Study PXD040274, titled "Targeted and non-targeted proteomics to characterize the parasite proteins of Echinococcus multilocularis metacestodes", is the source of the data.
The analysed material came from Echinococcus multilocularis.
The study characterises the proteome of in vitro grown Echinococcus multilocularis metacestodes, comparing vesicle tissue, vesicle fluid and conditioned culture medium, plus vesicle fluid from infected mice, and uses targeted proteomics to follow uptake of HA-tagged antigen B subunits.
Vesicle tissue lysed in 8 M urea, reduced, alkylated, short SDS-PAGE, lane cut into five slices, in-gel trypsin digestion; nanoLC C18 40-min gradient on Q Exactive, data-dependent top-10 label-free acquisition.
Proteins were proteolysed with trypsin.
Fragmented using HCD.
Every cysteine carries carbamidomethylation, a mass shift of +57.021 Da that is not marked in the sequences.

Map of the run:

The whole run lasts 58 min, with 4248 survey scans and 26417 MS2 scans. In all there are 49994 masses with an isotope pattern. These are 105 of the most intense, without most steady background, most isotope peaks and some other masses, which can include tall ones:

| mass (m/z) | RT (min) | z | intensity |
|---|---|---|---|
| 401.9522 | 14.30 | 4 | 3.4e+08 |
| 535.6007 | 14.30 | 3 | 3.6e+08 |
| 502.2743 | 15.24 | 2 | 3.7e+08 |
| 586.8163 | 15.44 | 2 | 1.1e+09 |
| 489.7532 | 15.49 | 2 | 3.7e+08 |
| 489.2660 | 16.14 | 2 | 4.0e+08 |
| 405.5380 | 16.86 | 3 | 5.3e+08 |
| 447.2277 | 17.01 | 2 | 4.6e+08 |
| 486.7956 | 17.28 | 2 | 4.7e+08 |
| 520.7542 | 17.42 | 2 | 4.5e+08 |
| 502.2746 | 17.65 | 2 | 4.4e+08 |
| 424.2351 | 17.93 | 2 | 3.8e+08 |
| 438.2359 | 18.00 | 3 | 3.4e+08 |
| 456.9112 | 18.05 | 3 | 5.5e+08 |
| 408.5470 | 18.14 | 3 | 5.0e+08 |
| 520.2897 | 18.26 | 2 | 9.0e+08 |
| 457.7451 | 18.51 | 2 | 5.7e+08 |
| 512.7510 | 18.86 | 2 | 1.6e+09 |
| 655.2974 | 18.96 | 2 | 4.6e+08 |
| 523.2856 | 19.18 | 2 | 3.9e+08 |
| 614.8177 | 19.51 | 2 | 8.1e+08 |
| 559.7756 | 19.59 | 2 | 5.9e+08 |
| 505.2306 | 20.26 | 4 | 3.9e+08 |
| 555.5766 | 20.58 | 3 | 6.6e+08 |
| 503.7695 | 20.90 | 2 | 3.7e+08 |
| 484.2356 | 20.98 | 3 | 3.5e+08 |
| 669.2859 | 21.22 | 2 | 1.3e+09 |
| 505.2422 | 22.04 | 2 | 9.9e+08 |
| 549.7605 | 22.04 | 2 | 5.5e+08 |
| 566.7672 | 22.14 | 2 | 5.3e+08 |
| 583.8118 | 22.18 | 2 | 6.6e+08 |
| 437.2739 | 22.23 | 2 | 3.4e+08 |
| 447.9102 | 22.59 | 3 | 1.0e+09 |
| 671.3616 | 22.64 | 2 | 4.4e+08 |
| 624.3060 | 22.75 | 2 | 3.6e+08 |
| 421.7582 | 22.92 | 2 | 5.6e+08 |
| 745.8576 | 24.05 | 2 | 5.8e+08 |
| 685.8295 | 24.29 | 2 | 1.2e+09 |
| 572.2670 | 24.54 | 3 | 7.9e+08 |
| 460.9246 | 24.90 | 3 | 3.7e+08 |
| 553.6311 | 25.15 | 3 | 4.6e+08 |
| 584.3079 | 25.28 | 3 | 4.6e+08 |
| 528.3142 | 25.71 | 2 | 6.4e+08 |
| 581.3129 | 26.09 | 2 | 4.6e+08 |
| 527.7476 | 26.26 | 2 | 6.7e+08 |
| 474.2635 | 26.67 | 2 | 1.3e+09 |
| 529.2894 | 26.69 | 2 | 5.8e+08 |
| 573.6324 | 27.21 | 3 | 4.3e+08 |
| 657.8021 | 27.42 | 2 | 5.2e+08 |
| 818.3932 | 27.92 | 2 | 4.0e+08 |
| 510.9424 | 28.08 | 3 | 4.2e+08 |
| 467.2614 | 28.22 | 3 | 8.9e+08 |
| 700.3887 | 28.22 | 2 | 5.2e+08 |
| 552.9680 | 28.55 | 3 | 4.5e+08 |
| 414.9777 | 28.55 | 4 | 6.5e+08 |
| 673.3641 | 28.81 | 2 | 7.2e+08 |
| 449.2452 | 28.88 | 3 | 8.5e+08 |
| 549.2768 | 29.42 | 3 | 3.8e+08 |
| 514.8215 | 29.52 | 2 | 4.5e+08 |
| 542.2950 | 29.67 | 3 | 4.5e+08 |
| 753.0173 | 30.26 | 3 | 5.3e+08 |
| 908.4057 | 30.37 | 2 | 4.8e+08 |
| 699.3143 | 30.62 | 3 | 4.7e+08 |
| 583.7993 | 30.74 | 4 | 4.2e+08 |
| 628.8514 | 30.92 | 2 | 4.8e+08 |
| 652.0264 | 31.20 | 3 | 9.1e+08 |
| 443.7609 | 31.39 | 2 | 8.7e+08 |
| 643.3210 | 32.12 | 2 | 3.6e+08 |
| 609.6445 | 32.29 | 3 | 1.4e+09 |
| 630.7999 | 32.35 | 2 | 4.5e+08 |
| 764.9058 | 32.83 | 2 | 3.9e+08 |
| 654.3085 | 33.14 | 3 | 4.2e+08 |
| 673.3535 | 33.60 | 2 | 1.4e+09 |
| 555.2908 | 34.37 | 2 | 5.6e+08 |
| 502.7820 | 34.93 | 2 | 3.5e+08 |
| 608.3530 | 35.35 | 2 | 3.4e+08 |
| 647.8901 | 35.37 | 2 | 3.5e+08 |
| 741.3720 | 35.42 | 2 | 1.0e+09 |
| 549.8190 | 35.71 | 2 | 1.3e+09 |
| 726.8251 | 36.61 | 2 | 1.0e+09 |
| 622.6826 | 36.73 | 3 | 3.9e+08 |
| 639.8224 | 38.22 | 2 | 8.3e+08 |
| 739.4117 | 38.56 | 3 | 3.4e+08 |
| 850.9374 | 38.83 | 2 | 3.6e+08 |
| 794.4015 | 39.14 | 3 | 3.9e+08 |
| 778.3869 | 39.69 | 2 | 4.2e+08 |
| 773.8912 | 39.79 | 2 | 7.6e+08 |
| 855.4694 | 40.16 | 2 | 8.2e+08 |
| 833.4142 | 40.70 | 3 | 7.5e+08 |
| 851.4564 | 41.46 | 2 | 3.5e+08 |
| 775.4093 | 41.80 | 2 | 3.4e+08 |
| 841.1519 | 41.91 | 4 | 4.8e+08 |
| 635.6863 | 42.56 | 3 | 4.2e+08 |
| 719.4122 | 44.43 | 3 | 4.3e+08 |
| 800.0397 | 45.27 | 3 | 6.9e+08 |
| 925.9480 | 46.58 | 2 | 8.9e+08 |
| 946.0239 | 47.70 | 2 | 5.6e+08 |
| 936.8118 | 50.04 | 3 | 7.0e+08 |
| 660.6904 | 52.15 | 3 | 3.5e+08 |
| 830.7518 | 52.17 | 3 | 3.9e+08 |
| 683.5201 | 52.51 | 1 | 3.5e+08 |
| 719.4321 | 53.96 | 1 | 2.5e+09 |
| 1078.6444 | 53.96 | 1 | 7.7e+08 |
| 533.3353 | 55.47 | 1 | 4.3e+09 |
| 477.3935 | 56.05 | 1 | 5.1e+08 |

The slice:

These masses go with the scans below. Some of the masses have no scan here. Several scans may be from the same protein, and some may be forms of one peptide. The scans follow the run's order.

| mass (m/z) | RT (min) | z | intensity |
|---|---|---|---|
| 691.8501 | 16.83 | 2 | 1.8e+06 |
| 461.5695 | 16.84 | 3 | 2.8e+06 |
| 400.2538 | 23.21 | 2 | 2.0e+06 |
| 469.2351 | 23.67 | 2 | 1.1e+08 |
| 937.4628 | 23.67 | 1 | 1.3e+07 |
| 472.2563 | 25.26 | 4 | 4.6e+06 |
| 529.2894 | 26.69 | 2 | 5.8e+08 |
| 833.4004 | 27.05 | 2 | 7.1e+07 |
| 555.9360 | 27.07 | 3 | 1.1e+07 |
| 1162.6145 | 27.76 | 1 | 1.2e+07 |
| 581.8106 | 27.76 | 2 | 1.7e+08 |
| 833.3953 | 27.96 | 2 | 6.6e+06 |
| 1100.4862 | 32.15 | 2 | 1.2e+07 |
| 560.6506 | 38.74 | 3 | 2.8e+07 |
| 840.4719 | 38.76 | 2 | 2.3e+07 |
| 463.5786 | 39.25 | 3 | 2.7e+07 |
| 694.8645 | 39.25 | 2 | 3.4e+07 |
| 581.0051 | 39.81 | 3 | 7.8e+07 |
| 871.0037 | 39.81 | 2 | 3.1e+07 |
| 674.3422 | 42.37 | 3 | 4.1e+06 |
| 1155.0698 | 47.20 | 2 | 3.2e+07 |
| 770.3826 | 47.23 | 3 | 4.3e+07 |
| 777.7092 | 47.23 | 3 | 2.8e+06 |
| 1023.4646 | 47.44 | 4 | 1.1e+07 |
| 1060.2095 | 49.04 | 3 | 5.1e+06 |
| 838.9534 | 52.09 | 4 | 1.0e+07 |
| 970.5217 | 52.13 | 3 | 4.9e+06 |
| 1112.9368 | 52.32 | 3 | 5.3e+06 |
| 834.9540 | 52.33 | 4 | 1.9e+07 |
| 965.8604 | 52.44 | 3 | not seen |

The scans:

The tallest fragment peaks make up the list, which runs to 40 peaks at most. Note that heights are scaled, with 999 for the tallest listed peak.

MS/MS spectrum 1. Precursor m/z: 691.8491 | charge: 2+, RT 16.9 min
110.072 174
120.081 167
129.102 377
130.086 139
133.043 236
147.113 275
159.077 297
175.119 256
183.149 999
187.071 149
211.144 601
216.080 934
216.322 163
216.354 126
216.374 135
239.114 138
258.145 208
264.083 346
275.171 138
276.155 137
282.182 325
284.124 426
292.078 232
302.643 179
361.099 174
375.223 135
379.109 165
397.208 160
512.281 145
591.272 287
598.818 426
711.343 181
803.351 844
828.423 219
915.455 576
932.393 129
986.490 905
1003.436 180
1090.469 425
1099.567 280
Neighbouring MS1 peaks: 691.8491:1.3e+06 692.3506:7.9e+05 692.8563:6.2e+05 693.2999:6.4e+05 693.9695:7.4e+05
Candidate: DAPLASTQSHVEK
Assignment confidence: confident
Not ruled out: none
From: Vacuolar protein sorting associated protein (EmuJ_000471800, A0A068Y5C9)
Fragment matches:
ion	m/z
y1	147.113
y2	276.155
y3	375.223
y4	512.281
y7	828.423
y8	915.455
y9	986.490
y10	1099.567
y11++	598.818
b2	187.071
b3	284.124
b4	397.208
y1-H2O	129.102
y1-NH3	130.086
y2-H2O	258.145
a2	159.077
int. APL	282.182
immonium H	110.072
Likely interfering peptide: CMSAEPDEESAR, charge 2, m/z 691.27; its peaks: y1 175.119, b2 292.078, b3 379.109, y5 591.272, y7 803.351, y8 932.393, y9 1003.436, y10 1090.469

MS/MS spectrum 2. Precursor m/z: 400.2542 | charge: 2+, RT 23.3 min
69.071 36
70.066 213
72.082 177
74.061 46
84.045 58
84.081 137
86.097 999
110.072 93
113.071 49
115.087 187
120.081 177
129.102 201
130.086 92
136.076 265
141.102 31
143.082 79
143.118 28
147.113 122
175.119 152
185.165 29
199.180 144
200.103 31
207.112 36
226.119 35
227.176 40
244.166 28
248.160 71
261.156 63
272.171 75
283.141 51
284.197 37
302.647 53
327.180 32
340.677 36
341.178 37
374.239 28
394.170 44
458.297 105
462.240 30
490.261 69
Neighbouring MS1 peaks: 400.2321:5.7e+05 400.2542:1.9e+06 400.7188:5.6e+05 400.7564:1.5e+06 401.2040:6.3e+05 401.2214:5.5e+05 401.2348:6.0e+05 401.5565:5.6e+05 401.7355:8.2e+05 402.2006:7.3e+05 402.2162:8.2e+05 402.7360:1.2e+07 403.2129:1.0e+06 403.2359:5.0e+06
Candidate: AAGLLLNK
Assignment confidence: confident
Not ruled out: none
From: Phosphoglycerate kinase (EmuJ_001043100, A0A068YDR2)
Fragment matches:
ion	m/z
y1	147.113
y2	261.156
y3	374.239
y4++	244.166
b2	143.082
b3	200.103
y1-H2O	129.102
y1-NH3	130.086
a2	115.087
int. GLL	284.197
immonium K-NH3	84.081
immonium L/I	86.097

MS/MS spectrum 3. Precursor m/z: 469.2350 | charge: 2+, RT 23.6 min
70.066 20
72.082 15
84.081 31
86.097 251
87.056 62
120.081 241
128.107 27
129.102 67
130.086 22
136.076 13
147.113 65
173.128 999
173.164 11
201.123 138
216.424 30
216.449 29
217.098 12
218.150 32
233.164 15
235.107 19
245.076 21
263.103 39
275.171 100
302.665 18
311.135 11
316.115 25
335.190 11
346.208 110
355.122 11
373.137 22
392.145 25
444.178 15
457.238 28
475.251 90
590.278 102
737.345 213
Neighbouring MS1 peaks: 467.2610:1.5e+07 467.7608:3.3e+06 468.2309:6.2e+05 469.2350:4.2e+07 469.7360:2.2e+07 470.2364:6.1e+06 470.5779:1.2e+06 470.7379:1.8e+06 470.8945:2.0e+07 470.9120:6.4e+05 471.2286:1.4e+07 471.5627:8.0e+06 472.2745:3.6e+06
Candidate: SLFDEAGAK
Assignment confidence: confident
Not ruled out: none
From: Phosphoglycerate kinase (EmuJ_001043100, A0A068YDR2)
Fragment matches:
ion	m/z
y1	147.113
y2	218.150
y3	275.171
y4	346.208
y5	475.251
y6	590.278
y7	737.345
b2	201.123
y1-H2O	129.102
y1-NH3	130.086
y5-H2O	457.238
a2	173.128
int. FD-CO	235.107
int. DE	245.076
int. FD	263.103
int. DEA	316.115
int. DEAG	373.137
int. FDE	392.145
immonium K-NH3	84.081
immonium L/I	86.097
immonium F	120.081

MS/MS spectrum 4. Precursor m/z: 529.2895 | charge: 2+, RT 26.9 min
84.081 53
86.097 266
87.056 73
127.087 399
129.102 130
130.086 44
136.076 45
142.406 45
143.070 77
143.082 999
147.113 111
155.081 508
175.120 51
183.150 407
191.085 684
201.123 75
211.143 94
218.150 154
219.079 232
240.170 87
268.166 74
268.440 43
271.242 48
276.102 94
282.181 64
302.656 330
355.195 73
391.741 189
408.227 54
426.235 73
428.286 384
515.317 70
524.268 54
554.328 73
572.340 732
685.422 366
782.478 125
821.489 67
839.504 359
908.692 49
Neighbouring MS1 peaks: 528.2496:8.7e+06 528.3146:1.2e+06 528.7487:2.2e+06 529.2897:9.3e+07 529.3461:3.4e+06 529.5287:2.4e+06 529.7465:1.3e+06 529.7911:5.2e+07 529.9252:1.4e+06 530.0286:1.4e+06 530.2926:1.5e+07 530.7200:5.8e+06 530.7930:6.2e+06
Candidate: unassigned

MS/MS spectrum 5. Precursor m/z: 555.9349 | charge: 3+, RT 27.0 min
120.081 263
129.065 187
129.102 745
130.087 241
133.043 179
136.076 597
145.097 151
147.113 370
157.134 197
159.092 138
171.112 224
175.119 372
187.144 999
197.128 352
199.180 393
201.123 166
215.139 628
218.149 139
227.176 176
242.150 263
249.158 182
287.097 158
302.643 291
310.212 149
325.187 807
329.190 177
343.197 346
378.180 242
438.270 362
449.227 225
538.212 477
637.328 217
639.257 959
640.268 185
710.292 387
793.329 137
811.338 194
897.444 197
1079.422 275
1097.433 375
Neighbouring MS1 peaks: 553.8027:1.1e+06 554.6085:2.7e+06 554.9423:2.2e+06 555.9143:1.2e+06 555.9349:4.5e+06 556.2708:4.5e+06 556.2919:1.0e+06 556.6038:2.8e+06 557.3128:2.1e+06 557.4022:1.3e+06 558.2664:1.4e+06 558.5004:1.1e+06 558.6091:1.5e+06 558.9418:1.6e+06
Candidate: GAITIIGGGDTATCCAK
Assignment confidence: confident
Not ruled out: none
From: Phosphoglycerate kinase (EmuJ_001043100, A0A068YDR2)
Fragment matches:
ion	m/z
y1	147.113
y2	218.149
y3	378.180
y4	538.212
y5	639.257
y6	710.292
y7	811.338
y11	1097.433
b2	129.065
b3	242.150
b4	343.197
y1-H2O	129.102
y1-NH3	130.087
y2-NH3	201.123
y7-H2O	793.329
y11-H2O	1079.422
b4-H2O	325.187
b5-H2O	438.270
int. IG	171.112
int. IT-CO	187.144
int. IT-H2O	197.128
int. II-CO	199.180
int. IT	215.139
int. II	227.176
int. GGGD	287.097
immonium C(cam)	133.043

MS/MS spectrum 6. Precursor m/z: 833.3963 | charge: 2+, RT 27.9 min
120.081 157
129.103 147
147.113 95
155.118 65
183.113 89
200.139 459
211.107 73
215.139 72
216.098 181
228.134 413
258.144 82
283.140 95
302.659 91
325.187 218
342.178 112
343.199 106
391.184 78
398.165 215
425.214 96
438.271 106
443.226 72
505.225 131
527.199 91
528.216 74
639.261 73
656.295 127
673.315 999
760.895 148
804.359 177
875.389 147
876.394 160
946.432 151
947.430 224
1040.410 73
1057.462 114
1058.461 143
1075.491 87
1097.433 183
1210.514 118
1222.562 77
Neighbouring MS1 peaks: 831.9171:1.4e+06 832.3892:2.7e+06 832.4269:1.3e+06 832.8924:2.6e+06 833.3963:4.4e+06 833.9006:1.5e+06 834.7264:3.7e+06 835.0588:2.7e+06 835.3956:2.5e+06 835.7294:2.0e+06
The same neutral mass as scan 5, in a different charge state. Shared peaks include that scan's b4, y1, y5 and y11.
Candidate: GAITIIGGGDTATCCAK
Assignment confidence: probable
Not ruled out: none
From: Phosphoglycerate kinase (EmuJ_001043100, A0A068YDR2)
Fragment matches:
ion	m/z
y1	147.113
y5	639.261
y10	1040.410
y11	1097.433
y12	1210.514
b4	343.199
y1-H2O	129.103
y2-H2O	200.139
b4-H2O	325.187
b5-H2O	438.271

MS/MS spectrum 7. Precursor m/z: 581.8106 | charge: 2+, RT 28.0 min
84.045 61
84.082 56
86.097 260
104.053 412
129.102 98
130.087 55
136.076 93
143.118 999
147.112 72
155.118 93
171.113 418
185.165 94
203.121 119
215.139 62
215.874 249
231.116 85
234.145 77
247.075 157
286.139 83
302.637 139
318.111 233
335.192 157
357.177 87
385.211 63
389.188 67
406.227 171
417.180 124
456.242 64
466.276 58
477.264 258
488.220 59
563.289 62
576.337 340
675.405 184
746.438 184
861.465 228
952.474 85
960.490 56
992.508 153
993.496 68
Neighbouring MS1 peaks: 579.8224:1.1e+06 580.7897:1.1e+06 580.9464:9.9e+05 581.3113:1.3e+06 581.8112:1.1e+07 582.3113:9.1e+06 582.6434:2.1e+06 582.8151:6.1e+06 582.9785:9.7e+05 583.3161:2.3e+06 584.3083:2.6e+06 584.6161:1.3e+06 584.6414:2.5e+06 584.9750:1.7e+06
Candidate: AVMDAVVAATSK
Assignment confidence: confident
Not ruled out: none
From: Phosphoglycerate kinase (EmuJ_001043100, A0A068YDR2)
Fragment matches:
ion	m/z
y1	147.112
y2	234.145
y3	335.192
y4	406.227
y5	477.264
y6	576.337
y7	675.405
y8	746.438
y9	861.465
y10	992.508
b2	171.113
b4	417.180
b5	488.220
y1-H2O	129.102
y1-NH3	130.087
a2	143.118
a4	389.188
int. VM-CO	203.121
int. VM	231.116
int. MD	247.075
int. DAV	286.139
int. MDA	318.111
int. DAVV	385.211
immonium K-NH3	84.082
immonium M	104.053

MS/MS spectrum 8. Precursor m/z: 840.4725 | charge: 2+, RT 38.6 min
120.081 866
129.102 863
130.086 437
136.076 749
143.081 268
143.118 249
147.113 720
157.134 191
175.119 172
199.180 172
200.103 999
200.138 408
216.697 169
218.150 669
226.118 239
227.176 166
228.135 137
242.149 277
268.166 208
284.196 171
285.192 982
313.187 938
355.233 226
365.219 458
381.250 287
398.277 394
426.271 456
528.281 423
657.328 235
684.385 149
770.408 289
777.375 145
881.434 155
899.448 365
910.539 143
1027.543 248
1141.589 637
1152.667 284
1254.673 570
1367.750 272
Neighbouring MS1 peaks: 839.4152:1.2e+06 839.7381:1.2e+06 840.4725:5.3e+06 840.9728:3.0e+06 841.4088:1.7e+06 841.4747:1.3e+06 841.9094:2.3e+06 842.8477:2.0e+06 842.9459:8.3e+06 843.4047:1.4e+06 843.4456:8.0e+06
Against scan 2, this peptide measures about 880.44 Da heavier. Shared peaks include scan 2's b2, b3 and y1. Moved by the same mass, divided by the ion's charge: scan 2's y2 to 1141.589 (y9 here), y3 to 1254.673 (y10 here), y4++ to 684.385 (y11++ here).
Candidate: AAGLLLNKELEYFAK
Assignment confidence: confident
Not ruled out: none
From: Phosphoglycerate kinase (EmuJ_001043100, A0A068YDR2)
Fragment matches:
ion	m/z
y1	147.113
y2	218.150
y3	365.219
y4	528.281
y5	657.328
y6	770.408
y7	899.448
y8	1027.543
y9	1141.589
y10	1254.673
y11	1367.750
y11++	684.385
b2	143.081
b3	200.103
b4	313.187
b5	426.271
b9	910.539
b11	1152.667
y1-H2O	129.102
y1-NH3	130.086
y2-H2O	200.138
y7-H2O	881.434
a4	285.192
a5	398.277
int. LL-CO	199.180
int. LL	227.176
int. LN	228.135
int. AGL	242.149
int. GLL	284.196
int. AGLL	355.233
immonium F	120.081
immonium Y	136.076

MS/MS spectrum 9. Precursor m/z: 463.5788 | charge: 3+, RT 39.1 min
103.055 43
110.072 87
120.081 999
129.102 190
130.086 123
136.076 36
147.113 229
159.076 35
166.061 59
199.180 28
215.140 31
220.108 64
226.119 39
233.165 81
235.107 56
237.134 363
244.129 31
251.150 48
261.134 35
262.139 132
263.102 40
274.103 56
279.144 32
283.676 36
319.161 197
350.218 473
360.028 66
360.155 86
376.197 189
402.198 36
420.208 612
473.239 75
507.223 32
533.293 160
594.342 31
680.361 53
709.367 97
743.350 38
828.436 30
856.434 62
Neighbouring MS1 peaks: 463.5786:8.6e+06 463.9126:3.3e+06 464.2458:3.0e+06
Candidate: VHLPFDFITGDK
Assignment confidence: confident
Not ruled out: none
From: Phosphoglycerate kinase (EmuJ_001043100, A0A068YDR2)
Fragment matches:
ion	m/z
y1	147.113
y2	262.139
y3	319.161
y4	420.208
y5	533.293
y6	680.361
b2	237.134
b3	350.218
b5	594.342
b6	709.367
b7	856.434
y1-H2O	129.102
y1-NH3	130.086
y2-H2O	244.129
y4-H2O	402.198
a7	828.436
int. TG	159.076
int. IT	215.140
int. FD-CO	235.107
int. HL	251.150
int. FD	263.102
int. TGD	274.103
int. PFD	360.155
int. LPFD	473.239
int. PFDF	507.223
immonium H	110.072
immonium F	120.081

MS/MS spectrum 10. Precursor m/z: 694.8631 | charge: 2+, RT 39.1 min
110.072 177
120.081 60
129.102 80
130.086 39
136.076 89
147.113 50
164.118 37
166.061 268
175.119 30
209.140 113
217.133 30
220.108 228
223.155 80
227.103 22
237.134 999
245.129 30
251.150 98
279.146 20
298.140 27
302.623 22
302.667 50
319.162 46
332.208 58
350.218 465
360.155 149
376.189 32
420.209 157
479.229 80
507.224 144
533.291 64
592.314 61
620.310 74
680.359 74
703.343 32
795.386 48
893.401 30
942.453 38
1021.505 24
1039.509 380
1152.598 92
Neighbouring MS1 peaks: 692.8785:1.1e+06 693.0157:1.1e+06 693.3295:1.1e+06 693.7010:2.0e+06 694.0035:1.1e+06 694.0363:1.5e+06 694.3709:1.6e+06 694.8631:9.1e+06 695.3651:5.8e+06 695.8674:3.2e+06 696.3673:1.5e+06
Same neutral mass as scan 9, at another charge and at about the same time. Shared peaks include scan 9's b2, b3, y1, y3, y4, y5 and y6.
Candidate: VHLPFDFITGDK
Assignment confidence: confident
Not ruled out: none
From: Phosphoglycerate kinase (EmuJ_001043100, A0A068YDR2)
Fragment matches:
ion	m/z
y1	147.113
y3	319.162
y4	420.209
y5	533.291
y6	680.359
y7	795.386
y8	942.453
y9	1039.509
y10	1152.598
b2	237.134
b3	350.218
y1-H2O	129.102
y1-NH3	130.086
y9-H2O	1021.505
b3-H2O	332.208
a2	209.140
int. PF-CO	217.133
int. HL-CO	223.155
int. PF	245.129
int. HL	251.150
int. PFD	360.155
int. DFI	376.189
int. PFDF	507.224
int. PFDFI	620.310
immonium H	110.072
immonium F	120.081

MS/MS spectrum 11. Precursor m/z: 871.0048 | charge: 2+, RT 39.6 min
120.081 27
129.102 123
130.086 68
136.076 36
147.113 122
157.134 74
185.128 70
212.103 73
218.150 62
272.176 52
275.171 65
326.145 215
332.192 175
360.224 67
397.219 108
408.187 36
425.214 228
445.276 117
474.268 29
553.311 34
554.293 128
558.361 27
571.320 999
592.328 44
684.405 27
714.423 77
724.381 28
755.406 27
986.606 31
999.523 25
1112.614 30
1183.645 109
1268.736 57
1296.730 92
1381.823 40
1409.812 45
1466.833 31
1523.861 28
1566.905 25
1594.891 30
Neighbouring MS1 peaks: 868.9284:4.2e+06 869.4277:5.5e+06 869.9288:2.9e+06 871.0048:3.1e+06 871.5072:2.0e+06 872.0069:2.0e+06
Candidate: ALESPTRPFLAILGGAK
Assignment confidence: confident
Not ruled out: none
From: Phosphoglycerate kinase (EmuJ_001043100, A0A068YDR2)
Fragment matches:
ion	m/z
y1	147.113
y2	218.150
y3	275.171
y4	332.192
y5	445.276
y6	558.361
y10	986.606
y14++	714.423
b2	185.128
b7	755.406
b9	999.523
b10	1112.614
b11	1183.645
b11++	592.328
b12	1296.730
b13	1409.812
b14	1466.833
b15	1523.861
b16	1594.891
y1-H2O	129.102
y1-NH3	130.086
a2	157.134
a12	1268.736
a13	1381.823
a16	1566.905
immonium F	120.081

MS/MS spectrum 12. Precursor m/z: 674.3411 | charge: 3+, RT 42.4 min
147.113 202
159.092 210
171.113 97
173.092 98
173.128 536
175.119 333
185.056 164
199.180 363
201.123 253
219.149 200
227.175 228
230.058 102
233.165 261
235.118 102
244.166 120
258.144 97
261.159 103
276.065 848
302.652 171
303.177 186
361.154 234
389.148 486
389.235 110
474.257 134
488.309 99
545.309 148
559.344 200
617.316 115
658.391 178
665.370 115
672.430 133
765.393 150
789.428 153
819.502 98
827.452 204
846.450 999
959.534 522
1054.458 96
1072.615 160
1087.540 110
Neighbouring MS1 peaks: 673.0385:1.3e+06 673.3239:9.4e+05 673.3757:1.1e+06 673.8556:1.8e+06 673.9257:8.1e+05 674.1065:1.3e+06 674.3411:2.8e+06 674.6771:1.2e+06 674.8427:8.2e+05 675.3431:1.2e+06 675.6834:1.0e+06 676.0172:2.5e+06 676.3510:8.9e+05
Candidate: VFPHDQDTGGFFIAVLEK at M+1
Assignment confidence: probable
Not ruled out: none
Fragment matches:
ion	m/z
y1	147.113
y3	389.235
y4	488.309
y5	559.344
y6	672.430
y7	819.502
b10	1054.458
y2-H2O	258.144
a2	219.149

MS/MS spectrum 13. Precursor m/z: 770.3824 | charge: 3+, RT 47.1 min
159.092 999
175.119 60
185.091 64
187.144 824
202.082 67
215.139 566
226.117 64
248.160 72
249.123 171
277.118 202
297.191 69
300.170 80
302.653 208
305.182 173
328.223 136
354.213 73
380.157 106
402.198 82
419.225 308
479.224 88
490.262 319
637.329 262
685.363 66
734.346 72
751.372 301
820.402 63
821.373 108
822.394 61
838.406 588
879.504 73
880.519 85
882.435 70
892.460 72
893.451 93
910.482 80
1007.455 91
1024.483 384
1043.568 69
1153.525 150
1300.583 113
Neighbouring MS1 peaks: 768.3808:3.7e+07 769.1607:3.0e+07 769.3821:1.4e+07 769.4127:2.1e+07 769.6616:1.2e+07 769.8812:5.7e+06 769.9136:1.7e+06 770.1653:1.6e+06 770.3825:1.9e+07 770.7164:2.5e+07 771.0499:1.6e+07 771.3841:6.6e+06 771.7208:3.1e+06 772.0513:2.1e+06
Candidate: TIIWNGPAGVFEWSNFANGTK
Assignment confidence: confident
Not ruled out: none
From: Phosphoglycerate kinase (EmuJ_001043100, A0A068YDR2)
Fragment matches:
ion	m/z
y2	248.160
y3	305.182
y4	419.225
y5	490.262
y6	637.329
y7	751.372
y8	838.406
y9	1024.483
y10	1153.525
y11	1300.583
b2	215.139
b3	328.223
b6	685.363
b9	910.482
y4-NH3	402.198
y7-NH3	734.346
y8-NH3	821.373
y9-NH3	1007.455
b9-H2O	892.460
b9-NH3	893.451
a2	187.144
int. SN	202.082
int. GPA	226.117
int. FE-CO	249.123
int. FE	277.118
int. IW	300.170
immonium W	159.092

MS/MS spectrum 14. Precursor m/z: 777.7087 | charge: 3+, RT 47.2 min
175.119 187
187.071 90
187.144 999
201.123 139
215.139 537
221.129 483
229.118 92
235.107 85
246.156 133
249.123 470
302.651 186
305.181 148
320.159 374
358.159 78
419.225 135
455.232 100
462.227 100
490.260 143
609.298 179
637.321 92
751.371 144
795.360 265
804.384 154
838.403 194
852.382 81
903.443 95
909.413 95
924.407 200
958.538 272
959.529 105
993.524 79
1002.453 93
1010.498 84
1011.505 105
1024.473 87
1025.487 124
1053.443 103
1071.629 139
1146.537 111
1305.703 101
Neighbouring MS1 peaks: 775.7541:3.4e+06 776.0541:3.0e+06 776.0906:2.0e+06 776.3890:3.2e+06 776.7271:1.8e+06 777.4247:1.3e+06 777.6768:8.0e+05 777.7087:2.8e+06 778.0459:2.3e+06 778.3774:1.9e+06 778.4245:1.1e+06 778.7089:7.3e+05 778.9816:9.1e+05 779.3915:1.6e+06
Against scan 13, the neutral mass is about 21.98 Da heavier. Shared peaks include scan 13's b2, y3, y4, y5, y7, y8 and y9.
Candidate: TIIWNGPAGVFEWSNFANGTK with a sodium ion in place of a proton (+21.982 Da); the site is not settled
Assignment confidence: probable
Not ruled out: none
From: Phosphoglycerate kinase (EmuJ_001043100, A0A068YDR2)
Fragment matches:
ion	m/z
y3	305.181
y4	419.225
y5	490.260
y7	751.371
y8	838.403
y9	1024.473
y16++	852.382
y17++	909.413
y18++	1002.453
b2	215.139
a2	187.144

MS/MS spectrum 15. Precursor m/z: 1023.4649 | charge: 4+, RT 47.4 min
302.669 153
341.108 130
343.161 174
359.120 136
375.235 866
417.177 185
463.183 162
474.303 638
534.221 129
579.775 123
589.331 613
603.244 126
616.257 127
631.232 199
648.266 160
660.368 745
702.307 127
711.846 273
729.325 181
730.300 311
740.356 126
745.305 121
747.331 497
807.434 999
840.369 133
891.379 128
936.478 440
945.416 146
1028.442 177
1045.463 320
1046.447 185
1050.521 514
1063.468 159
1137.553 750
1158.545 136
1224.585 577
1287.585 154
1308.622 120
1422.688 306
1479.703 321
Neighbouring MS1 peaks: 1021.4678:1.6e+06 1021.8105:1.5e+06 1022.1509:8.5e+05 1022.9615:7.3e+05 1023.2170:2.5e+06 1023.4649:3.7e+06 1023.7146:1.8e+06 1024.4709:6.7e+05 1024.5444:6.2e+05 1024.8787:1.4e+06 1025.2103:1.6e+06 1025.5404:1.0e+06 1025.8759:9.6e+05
Candidate: FAEDANVGSATIESGIEDNLMGLDCGPTSSNEFADVISR at M+2
Assignment confidence: probable
Not ruled out: none
From: Phosphoglycerate kinase (EmuJ_001043100, A0A068YDR2)
Fragment matches:
ion	m/z
y3	375.235
y4	474.303
y5	589.331
y6	660.368
y7	807.434
y8	936.478
y9	1050.521
y10	1137.553
y11	1224.585
y13	1422.688
y13++	711.846
y14	1479.703
y14++	740.356
b4	463.183
b5	534.221
b6	648.266
b7	747.331
b9	891.379
b11	1063.468
b6-NH3	631.232
b7-H2O	729.325
b7-NH3	730.300
b11-H2O	1045.463
b11-NH3	1046.447
b12-H2O	1158.545
b13-H2O	1287.585
int. EDN-H2O	341.108
int. DNL	343.161
int. EDN	359.120
int. MGLD	417.177
int. PTSSNE	616.257

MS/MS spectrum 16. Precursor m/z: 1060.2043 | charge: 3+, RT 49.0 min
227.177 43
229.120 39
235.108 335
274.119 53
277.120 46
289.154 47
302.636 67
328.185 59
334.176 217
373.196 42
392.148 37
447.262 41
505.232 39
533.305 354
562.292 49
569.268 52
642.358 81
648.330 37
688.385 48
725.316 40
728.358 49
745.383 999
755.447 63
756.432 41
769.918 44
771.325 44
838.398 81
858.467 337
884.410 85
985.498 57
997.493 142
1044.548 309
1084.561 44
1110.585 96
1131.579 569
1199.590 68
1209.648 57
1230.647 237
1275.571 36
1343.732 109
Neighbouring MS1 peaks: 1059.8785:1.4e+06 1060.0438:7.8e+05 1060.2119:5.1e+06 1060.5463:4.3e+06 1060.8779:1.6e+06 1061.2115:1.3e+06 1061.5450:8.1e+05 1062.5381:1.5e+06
Candidate: YAVLDFEPDNN(deam)KSDLLLVSWIPDTASVR
Assignment confidence: possible
Not ruled out: YAVLDFEPDN(deam)NKSDLLLVSWIPDTASVR - unlikely; YAVLDFEPDNNKSDLLLVSWIPDTASVR at M+1 - unlikely
From: Actin depolymerizing factor (EmuJ_000528900, A0A068Y6T7)
Fragment matches for the leading candidate:
ion	m/z
y5	533.305
y6	648.330
y7	745.383
y7++	373.196
y8	858.467
y9	1044.548
y10	1131.579
y11	1230.647
y12	1343.732
b2	235.108
b3	334.176
b4	447.262
b5	562.292
b7	838.398
y7-NH3	728.358
int. LL	227.177
int. LD	229.120
int. SW	274.119
int. FE	277.120
int. VLD	328.185
int. DFE	392.148
int. LDFE	505.232

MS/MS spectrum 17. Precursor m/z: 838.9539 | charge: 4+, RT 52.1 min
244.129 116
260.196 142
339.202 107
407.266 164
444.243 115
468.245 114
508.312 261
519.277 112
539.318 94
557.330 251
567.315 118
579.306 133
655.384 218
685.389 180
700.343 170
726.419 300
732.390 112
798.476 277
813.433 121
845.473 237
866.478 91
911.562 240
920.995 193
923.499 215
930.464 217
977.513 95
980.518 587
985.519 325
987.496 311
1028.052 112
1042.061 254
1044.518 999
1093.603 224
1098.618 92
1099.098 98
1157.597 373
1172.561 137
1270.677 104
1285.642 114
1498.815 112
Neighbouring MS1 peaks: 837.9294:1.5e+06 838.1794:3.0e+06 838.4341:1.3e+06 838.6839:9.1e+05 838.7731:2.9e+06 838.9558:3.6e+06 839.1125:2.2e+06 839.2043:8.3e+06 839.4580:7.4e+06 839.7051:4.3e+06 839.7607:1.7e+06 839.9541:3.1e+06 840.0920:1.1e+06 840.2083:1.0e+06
Candidate: VTDKIQLINNMLDKVDELIIGGGM(ox)AFTFLK
Assignment confidence: confident
Not ruled out: none
From: Phosphoglycerate kinase (EmuJ_001043100, A0A068YDR2)
Fragment matches:
ion	m/z
y2	260.196
y3	407.266
y4	508.312
y5	655.384
y6	726.419
y8	930.464
y9	987.496
y10	1044.518
y11	1157.597
y11++	579.306
b4	444.243
b5	557.330
b6	685.389
b7	798.476
b8	911.562
b11	1270.677
b13	1498.815
b16++	920.995
b17++	985.519
b18++	1042.061
b19++	1098.618
y8-CH4SO	866.478
y9-CH4SO	923.499
y10-CH4SO	980.518
y11-CH4SO	1093.603
b5-H2O	539.318
int. DK	244.129

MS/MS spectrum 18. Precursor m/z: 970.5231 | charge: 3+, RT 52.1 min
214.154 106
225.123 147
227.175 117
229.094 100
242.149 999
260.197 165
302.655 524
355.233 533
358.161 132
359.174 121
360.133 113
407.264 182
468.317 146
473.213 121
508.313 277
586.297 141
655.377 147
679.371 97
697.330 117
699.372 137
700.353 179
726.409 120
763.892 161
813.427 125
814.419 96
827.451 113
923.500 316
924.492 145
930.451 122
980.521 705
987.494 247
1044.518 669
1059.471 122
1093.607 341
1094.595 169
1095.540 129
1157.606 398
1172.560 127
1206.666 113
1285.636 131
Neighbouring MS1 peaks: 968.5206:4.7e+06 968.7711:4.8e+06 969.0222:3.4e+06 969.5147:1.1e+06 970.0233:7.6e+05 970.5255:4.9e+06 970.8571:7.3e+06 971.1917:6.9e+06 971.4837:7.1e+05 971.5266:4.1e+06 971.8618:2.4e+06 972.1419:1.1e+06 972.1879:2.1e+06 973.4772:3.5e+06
Compared with scan 17, the neutral mass is about 443.24 Da lighter. The peaks in common include that scan's y2, y3, y4, y5, y6, y9, y10 and y11. Shifted by that mass, divided by the ion's charge: scan 17's b6 to 242.149 (b2 here), b7 to 355.233 (b3 here), b8 to 468.317 (b4 here), b11 to 827.451 (b7 here), b16++ to 699.372 (b12++ here).
Candidate: IQLINNMLDKVDELIIGGGM(ox)AFTFLK
Assignment confidence: confident
Not ruled out: none
From: Phosphoglycerate kinase (EmuJ_001043100, A0A068YDR2)
Fragment matches:
ion	m/z
y2	260.197
y3	407.264
y4	508.313
y5	655.377
y6	726.409
y9	987.494
y10	1044.518
y11	1157.606
y15++	814.419
b2	242.149
b3	355.233
b4	468.317
b7	827.451
b12++	699.372
b13++	763.892
y10-CH4SO	980.521
y11-CH4SO	1093.607
b2-NH3	225.123
b6-NH3	679.371
b8-NH3	923.500
a2	214.154
int. LI	227.175
int. NN	229.094
int. DEL	358.161
int. NML	359.174
int. NNM	360.133
int. INNM	473.213

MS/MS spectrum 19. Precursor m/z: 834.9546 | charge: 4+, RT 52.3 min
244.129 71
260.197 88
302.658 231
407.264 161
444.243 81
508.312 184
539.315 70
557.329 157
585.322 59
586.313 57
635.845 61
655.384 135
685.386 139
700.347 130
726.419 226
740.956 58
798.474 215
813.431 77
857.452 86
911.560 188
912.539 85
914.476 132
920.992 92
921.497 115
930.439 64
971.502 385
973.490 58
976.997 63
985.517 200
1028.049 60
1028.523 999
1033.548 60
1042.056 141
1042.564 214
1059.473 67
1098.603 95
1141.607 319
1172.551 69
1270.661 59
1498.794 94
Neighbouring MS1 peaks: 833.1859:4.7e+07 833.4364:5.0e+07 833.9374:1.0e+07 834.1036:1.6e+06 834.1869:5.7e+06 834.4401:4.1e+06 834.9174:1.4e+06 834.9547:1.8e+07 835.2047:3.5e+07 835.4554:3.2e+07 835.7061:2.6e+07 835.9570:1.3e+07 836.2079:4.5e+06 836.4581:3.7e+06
Relative to scan 17, this peptide measures about 16.00 Da lighter. Recurring here: scan 17's b17++, b18++, b19++, y2, y3, y4, y5 and y6. Moved by the same mass: that scan's y8 to 914.476, y9 to 971.502, y10 to 1028.523, y11 to 1141.607.
Candidate: VTDKIQLINNMLDKVDELIIGGGMAFTFLK
Assignment confidence: confident
Not ruled out: none
From: Phosphoglycerate kinase (EmuJ_001043100, A0A068YDR2)
Fragment matches:
ion	m/z
y2	260.197
y3	407.264
y4	508.312
y5	655.384
y6	726.419
y7	857.452
y8	914.476
y9	971.502
y10	1028.523
y11	1141.607
b4	444.243
b5	557.329
b6	685.386
b7	798.474
b8	911.560
b11++	635.845
b13	1498.794
b16++	920.992
b17++	985.517
b18++	1042.056
b19++	1098.603
b5-H2O	539.315
b17-NH3++	976.997
b18-NH3++	1033.548
int. DK	244.129
b16++ isotope	921.497
b18++ isotope	1042.564

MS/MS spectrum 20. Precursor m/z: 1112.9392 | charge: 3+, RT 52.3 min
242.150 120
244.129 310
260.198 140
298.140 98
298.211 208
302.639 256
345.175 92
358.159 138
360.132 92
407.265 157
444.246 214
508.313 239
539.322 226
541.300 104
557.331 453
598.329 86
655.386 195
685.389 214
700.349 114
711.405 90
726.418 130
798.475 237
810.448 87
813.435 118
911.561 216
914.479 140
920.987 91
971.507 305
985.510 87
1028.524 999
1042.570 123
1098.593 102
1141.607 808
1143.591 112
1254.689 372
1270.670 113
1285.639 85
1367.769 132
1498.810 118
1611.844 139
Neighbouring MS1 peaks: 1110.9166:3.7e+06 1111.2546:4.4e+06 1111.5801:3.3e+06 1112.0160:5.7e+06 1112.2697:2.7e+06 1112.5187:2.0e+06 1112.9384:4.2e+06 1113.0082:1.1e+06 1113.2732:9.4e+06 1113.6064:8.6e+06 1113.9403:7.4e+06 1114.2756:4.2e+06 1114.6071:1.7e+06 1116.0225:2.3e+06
The same neutral mass as scan 19, in a different charge state and at about the same time. Recurring here: that scan's y3, y4, y5, y6, y8, y9, y10 and y11.
Candidate: VTDKIQLINNMLDKVDELIIGGGMAFTFLK
Assignment confidence: confident
Not ruled out: none
From: Phosphoglycerate kinase (EmuJ_001043100, A0A068YDR2)
Fragment matches:
ion	m/z
y2	260.198
y3	407.265
y4	508.313
y5	655.386
y6	726.418
y8	914.479
y9	971.507
y10	1028.524
y11	1141.607
y12	1254.689
y13	1367.769
y15	1611.844
b4	444.246
b5	557.331
b6	685.389
b7	798.475
b8	911.561
b11	1270.670
b13	1498.810
b16++	920.987
b17++	985.510
b19++	1098.593
b3-H2O	298.140
b5-H2O	539.322
int. IQ	242.150
int. DK	244.129
int. TDK	345.175
int. DEL	358.159
int. NNM	360.132

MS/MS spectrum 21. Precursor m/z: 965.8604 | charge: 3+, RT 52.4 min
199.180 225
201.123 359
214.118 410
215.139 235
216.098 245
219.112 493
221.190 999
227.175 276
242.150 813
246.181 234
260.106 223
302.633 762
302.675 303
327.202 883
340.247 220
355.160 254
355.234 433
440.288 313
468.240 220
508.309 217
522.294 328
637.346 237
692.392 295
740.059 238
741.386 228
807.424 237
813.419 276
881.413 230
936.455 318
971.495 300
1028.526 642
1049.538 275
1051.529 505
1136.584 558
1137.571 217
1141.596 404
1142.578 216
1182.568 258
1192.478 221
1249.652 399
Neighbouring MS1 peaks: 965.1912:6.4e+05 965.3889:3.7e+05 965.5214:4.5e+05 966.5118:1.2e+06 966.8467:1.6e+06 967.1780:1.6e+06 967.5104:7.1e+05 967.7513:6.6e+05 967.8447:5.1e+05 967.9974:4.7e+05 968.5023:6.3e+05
Candidate: IQLINNMLDKVDELIIGGGMAFTFLK at M+2
Assignment confidence: possible
Not ruled out: none
From: Phosphoglycerate kinase (EmuJ_001043100, A0A068YDR2), if the peptide is right
Fragment matches:
ion	m/z
y4	508.309
y9	971.495
y10	1028.526
y11	1141.596
b2	242.150
b3	355.234

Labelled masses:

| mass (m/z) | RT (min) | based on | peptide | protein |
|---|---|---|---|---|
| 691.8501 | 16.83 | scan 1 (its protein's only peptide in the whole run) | DAPLASTQSHVEK | Vacuolar protein sorting associated protein (A0A068Y5C9) (rests on one peptide) |
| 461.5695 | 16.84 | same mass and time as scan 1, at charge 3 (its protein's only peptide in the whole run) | DAPLASTQSHVEK | Vacuolar protein sorting associated protein (A0A068Y5C9) (rests on one peptide) |
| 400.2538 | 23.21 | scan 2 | AAGLLLNK | Phosphoglycerate kinase (A0A068YDR2) |
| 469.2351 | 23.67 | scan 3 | SLFDEAGAK | Phosphoglycerate kinase (A0A068YDR2) |
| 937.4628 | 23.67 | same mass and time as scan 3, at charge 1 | SLFDEAGAK | Phosphoglycerate kinase (A0A068YDR2) |
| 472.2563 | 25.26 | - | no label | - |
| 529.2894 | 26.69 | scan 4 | no label | - |
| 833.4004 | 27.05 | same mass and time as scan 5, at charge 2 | GAITIIGGGDTATCCAK | Phosphoglycerate kinase (A0A068YDR2) |
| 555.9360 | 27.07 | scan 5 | GAITIIGGGDTATCCAK | Phosphoglycerate kinase (A0A068YDR2) |
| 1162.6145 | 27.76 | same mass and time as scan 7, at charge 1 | AVMDAVVAATSK | Phosphoglycerate kinase (A0A068YDR2) |
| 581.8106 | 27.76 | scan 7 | AVMDAVVAATSK | Phosphoglycerate kinase (A0A068YDR2) |
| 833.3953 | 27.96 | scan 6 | GAITIIGGGDTATCCAK | Phosphoglycerate kinase (A0A068YDR2) |
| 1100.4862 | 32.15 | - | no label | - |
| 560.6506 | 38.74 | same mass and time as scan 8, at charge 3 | AAGLLLNKELEYFAK | Phosphoglycerate kinase (A0A068YDR2) |
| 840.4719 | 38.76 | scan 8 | AAGLLLNKELEYFAK | Phosphoglycerate kinase (A0A068YDR2) |
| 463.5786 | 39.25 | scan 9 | VHLPFDFITGDK | Phosphoglycerate kinase (A0A068YDR2) |
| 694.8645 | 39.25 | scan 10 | VHLPFDFITGDK | Phosphoglycerate kinase (A0A068YDR2) |
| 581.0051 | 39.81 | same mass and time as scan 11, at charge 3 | ALESPTRPFLAILGGAK | Phosphoglycerate kinase (A0A068YDR2) |
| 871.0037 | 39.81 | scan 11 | ALESPTRPFLAILGGAK | Phosphoglycerate kinase (A0A068YDR2) |
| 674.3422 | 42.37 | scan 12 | VFPHDQDTGGFFIAVLEK at M+1 | - |
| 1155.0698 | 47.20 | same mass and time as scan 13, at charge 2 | TIIWNGPAGVFEWSNFANGTK | Phosphoglycerate kinase (A0A068YDR2) |
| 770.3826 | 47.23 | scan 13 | TIIWNGPAGVFEWSNFANGTK | Phosphoglycerate kinase (A0A068YDR2) |
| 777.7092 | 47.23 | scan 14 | TIIWNGPAGVFEWSNFANGTK and a sodium ion in place of a proton (+21.982 Da), position not fixed by the fragments | Phosphoglycerate kinase (A0A068YDR2) |
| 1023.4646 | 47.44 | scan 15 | FAEDANVGSATIESGIEDNLMGLDCGPTSSNEFADVISR at M+2 | Phosphoglycerate kinase (A0A068YDR2) |
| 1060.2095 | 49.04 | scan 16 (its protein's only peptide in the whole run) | YAVLDFEPDNN(deam)KSDLLLVSWIPDTASVR (uncertain) | Actin depolymerizing factor (A0A068Y6T7) (rests on one peptide) |
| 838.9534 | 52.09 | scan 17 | VTDKIQLINNMLDKVDELIIGGGM(ox)AFTFLK | Phosphoglycerate kinase (A0A068YDR2) |
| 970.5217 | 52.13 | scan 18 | IQLINNMLDKVDELIIGGGM(ox)AFTFLK | Phosphoglycerate kinase (A0A068YDR2) |
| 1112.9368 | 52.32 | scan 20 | VTDKIQLINNMLDKVDELIIGGGMAFTFLK | Phosphoglycerate kinase (A0A068YDR2) |
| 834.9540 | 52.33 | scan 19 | VTDKIQLINNMLDKVDELIIGGGMAFTFLK | Phosphoglycerate kinase (A0A068YDR2) |
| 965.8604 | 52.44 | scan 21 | IQLINNMLDKVDELIIGGGMAFTFLK at M+2 (uncertain) | Phosphoglycerate kinase (A0A068YDR2), if the peptide is right |

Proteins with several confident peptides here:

- Scans 2, 3, 5, 6, 7, 8, 9, 10, 11, 13, 14, 15, 17, 18, 19 and 20: 11 peptides of Phosphoglycerate kinase (EmuJ_001043100, A0A068YDR2). These scans cover residues 183-244, 254-262, 278-328 and 331-380 of its 433 residues. Scan 21 may belong here too.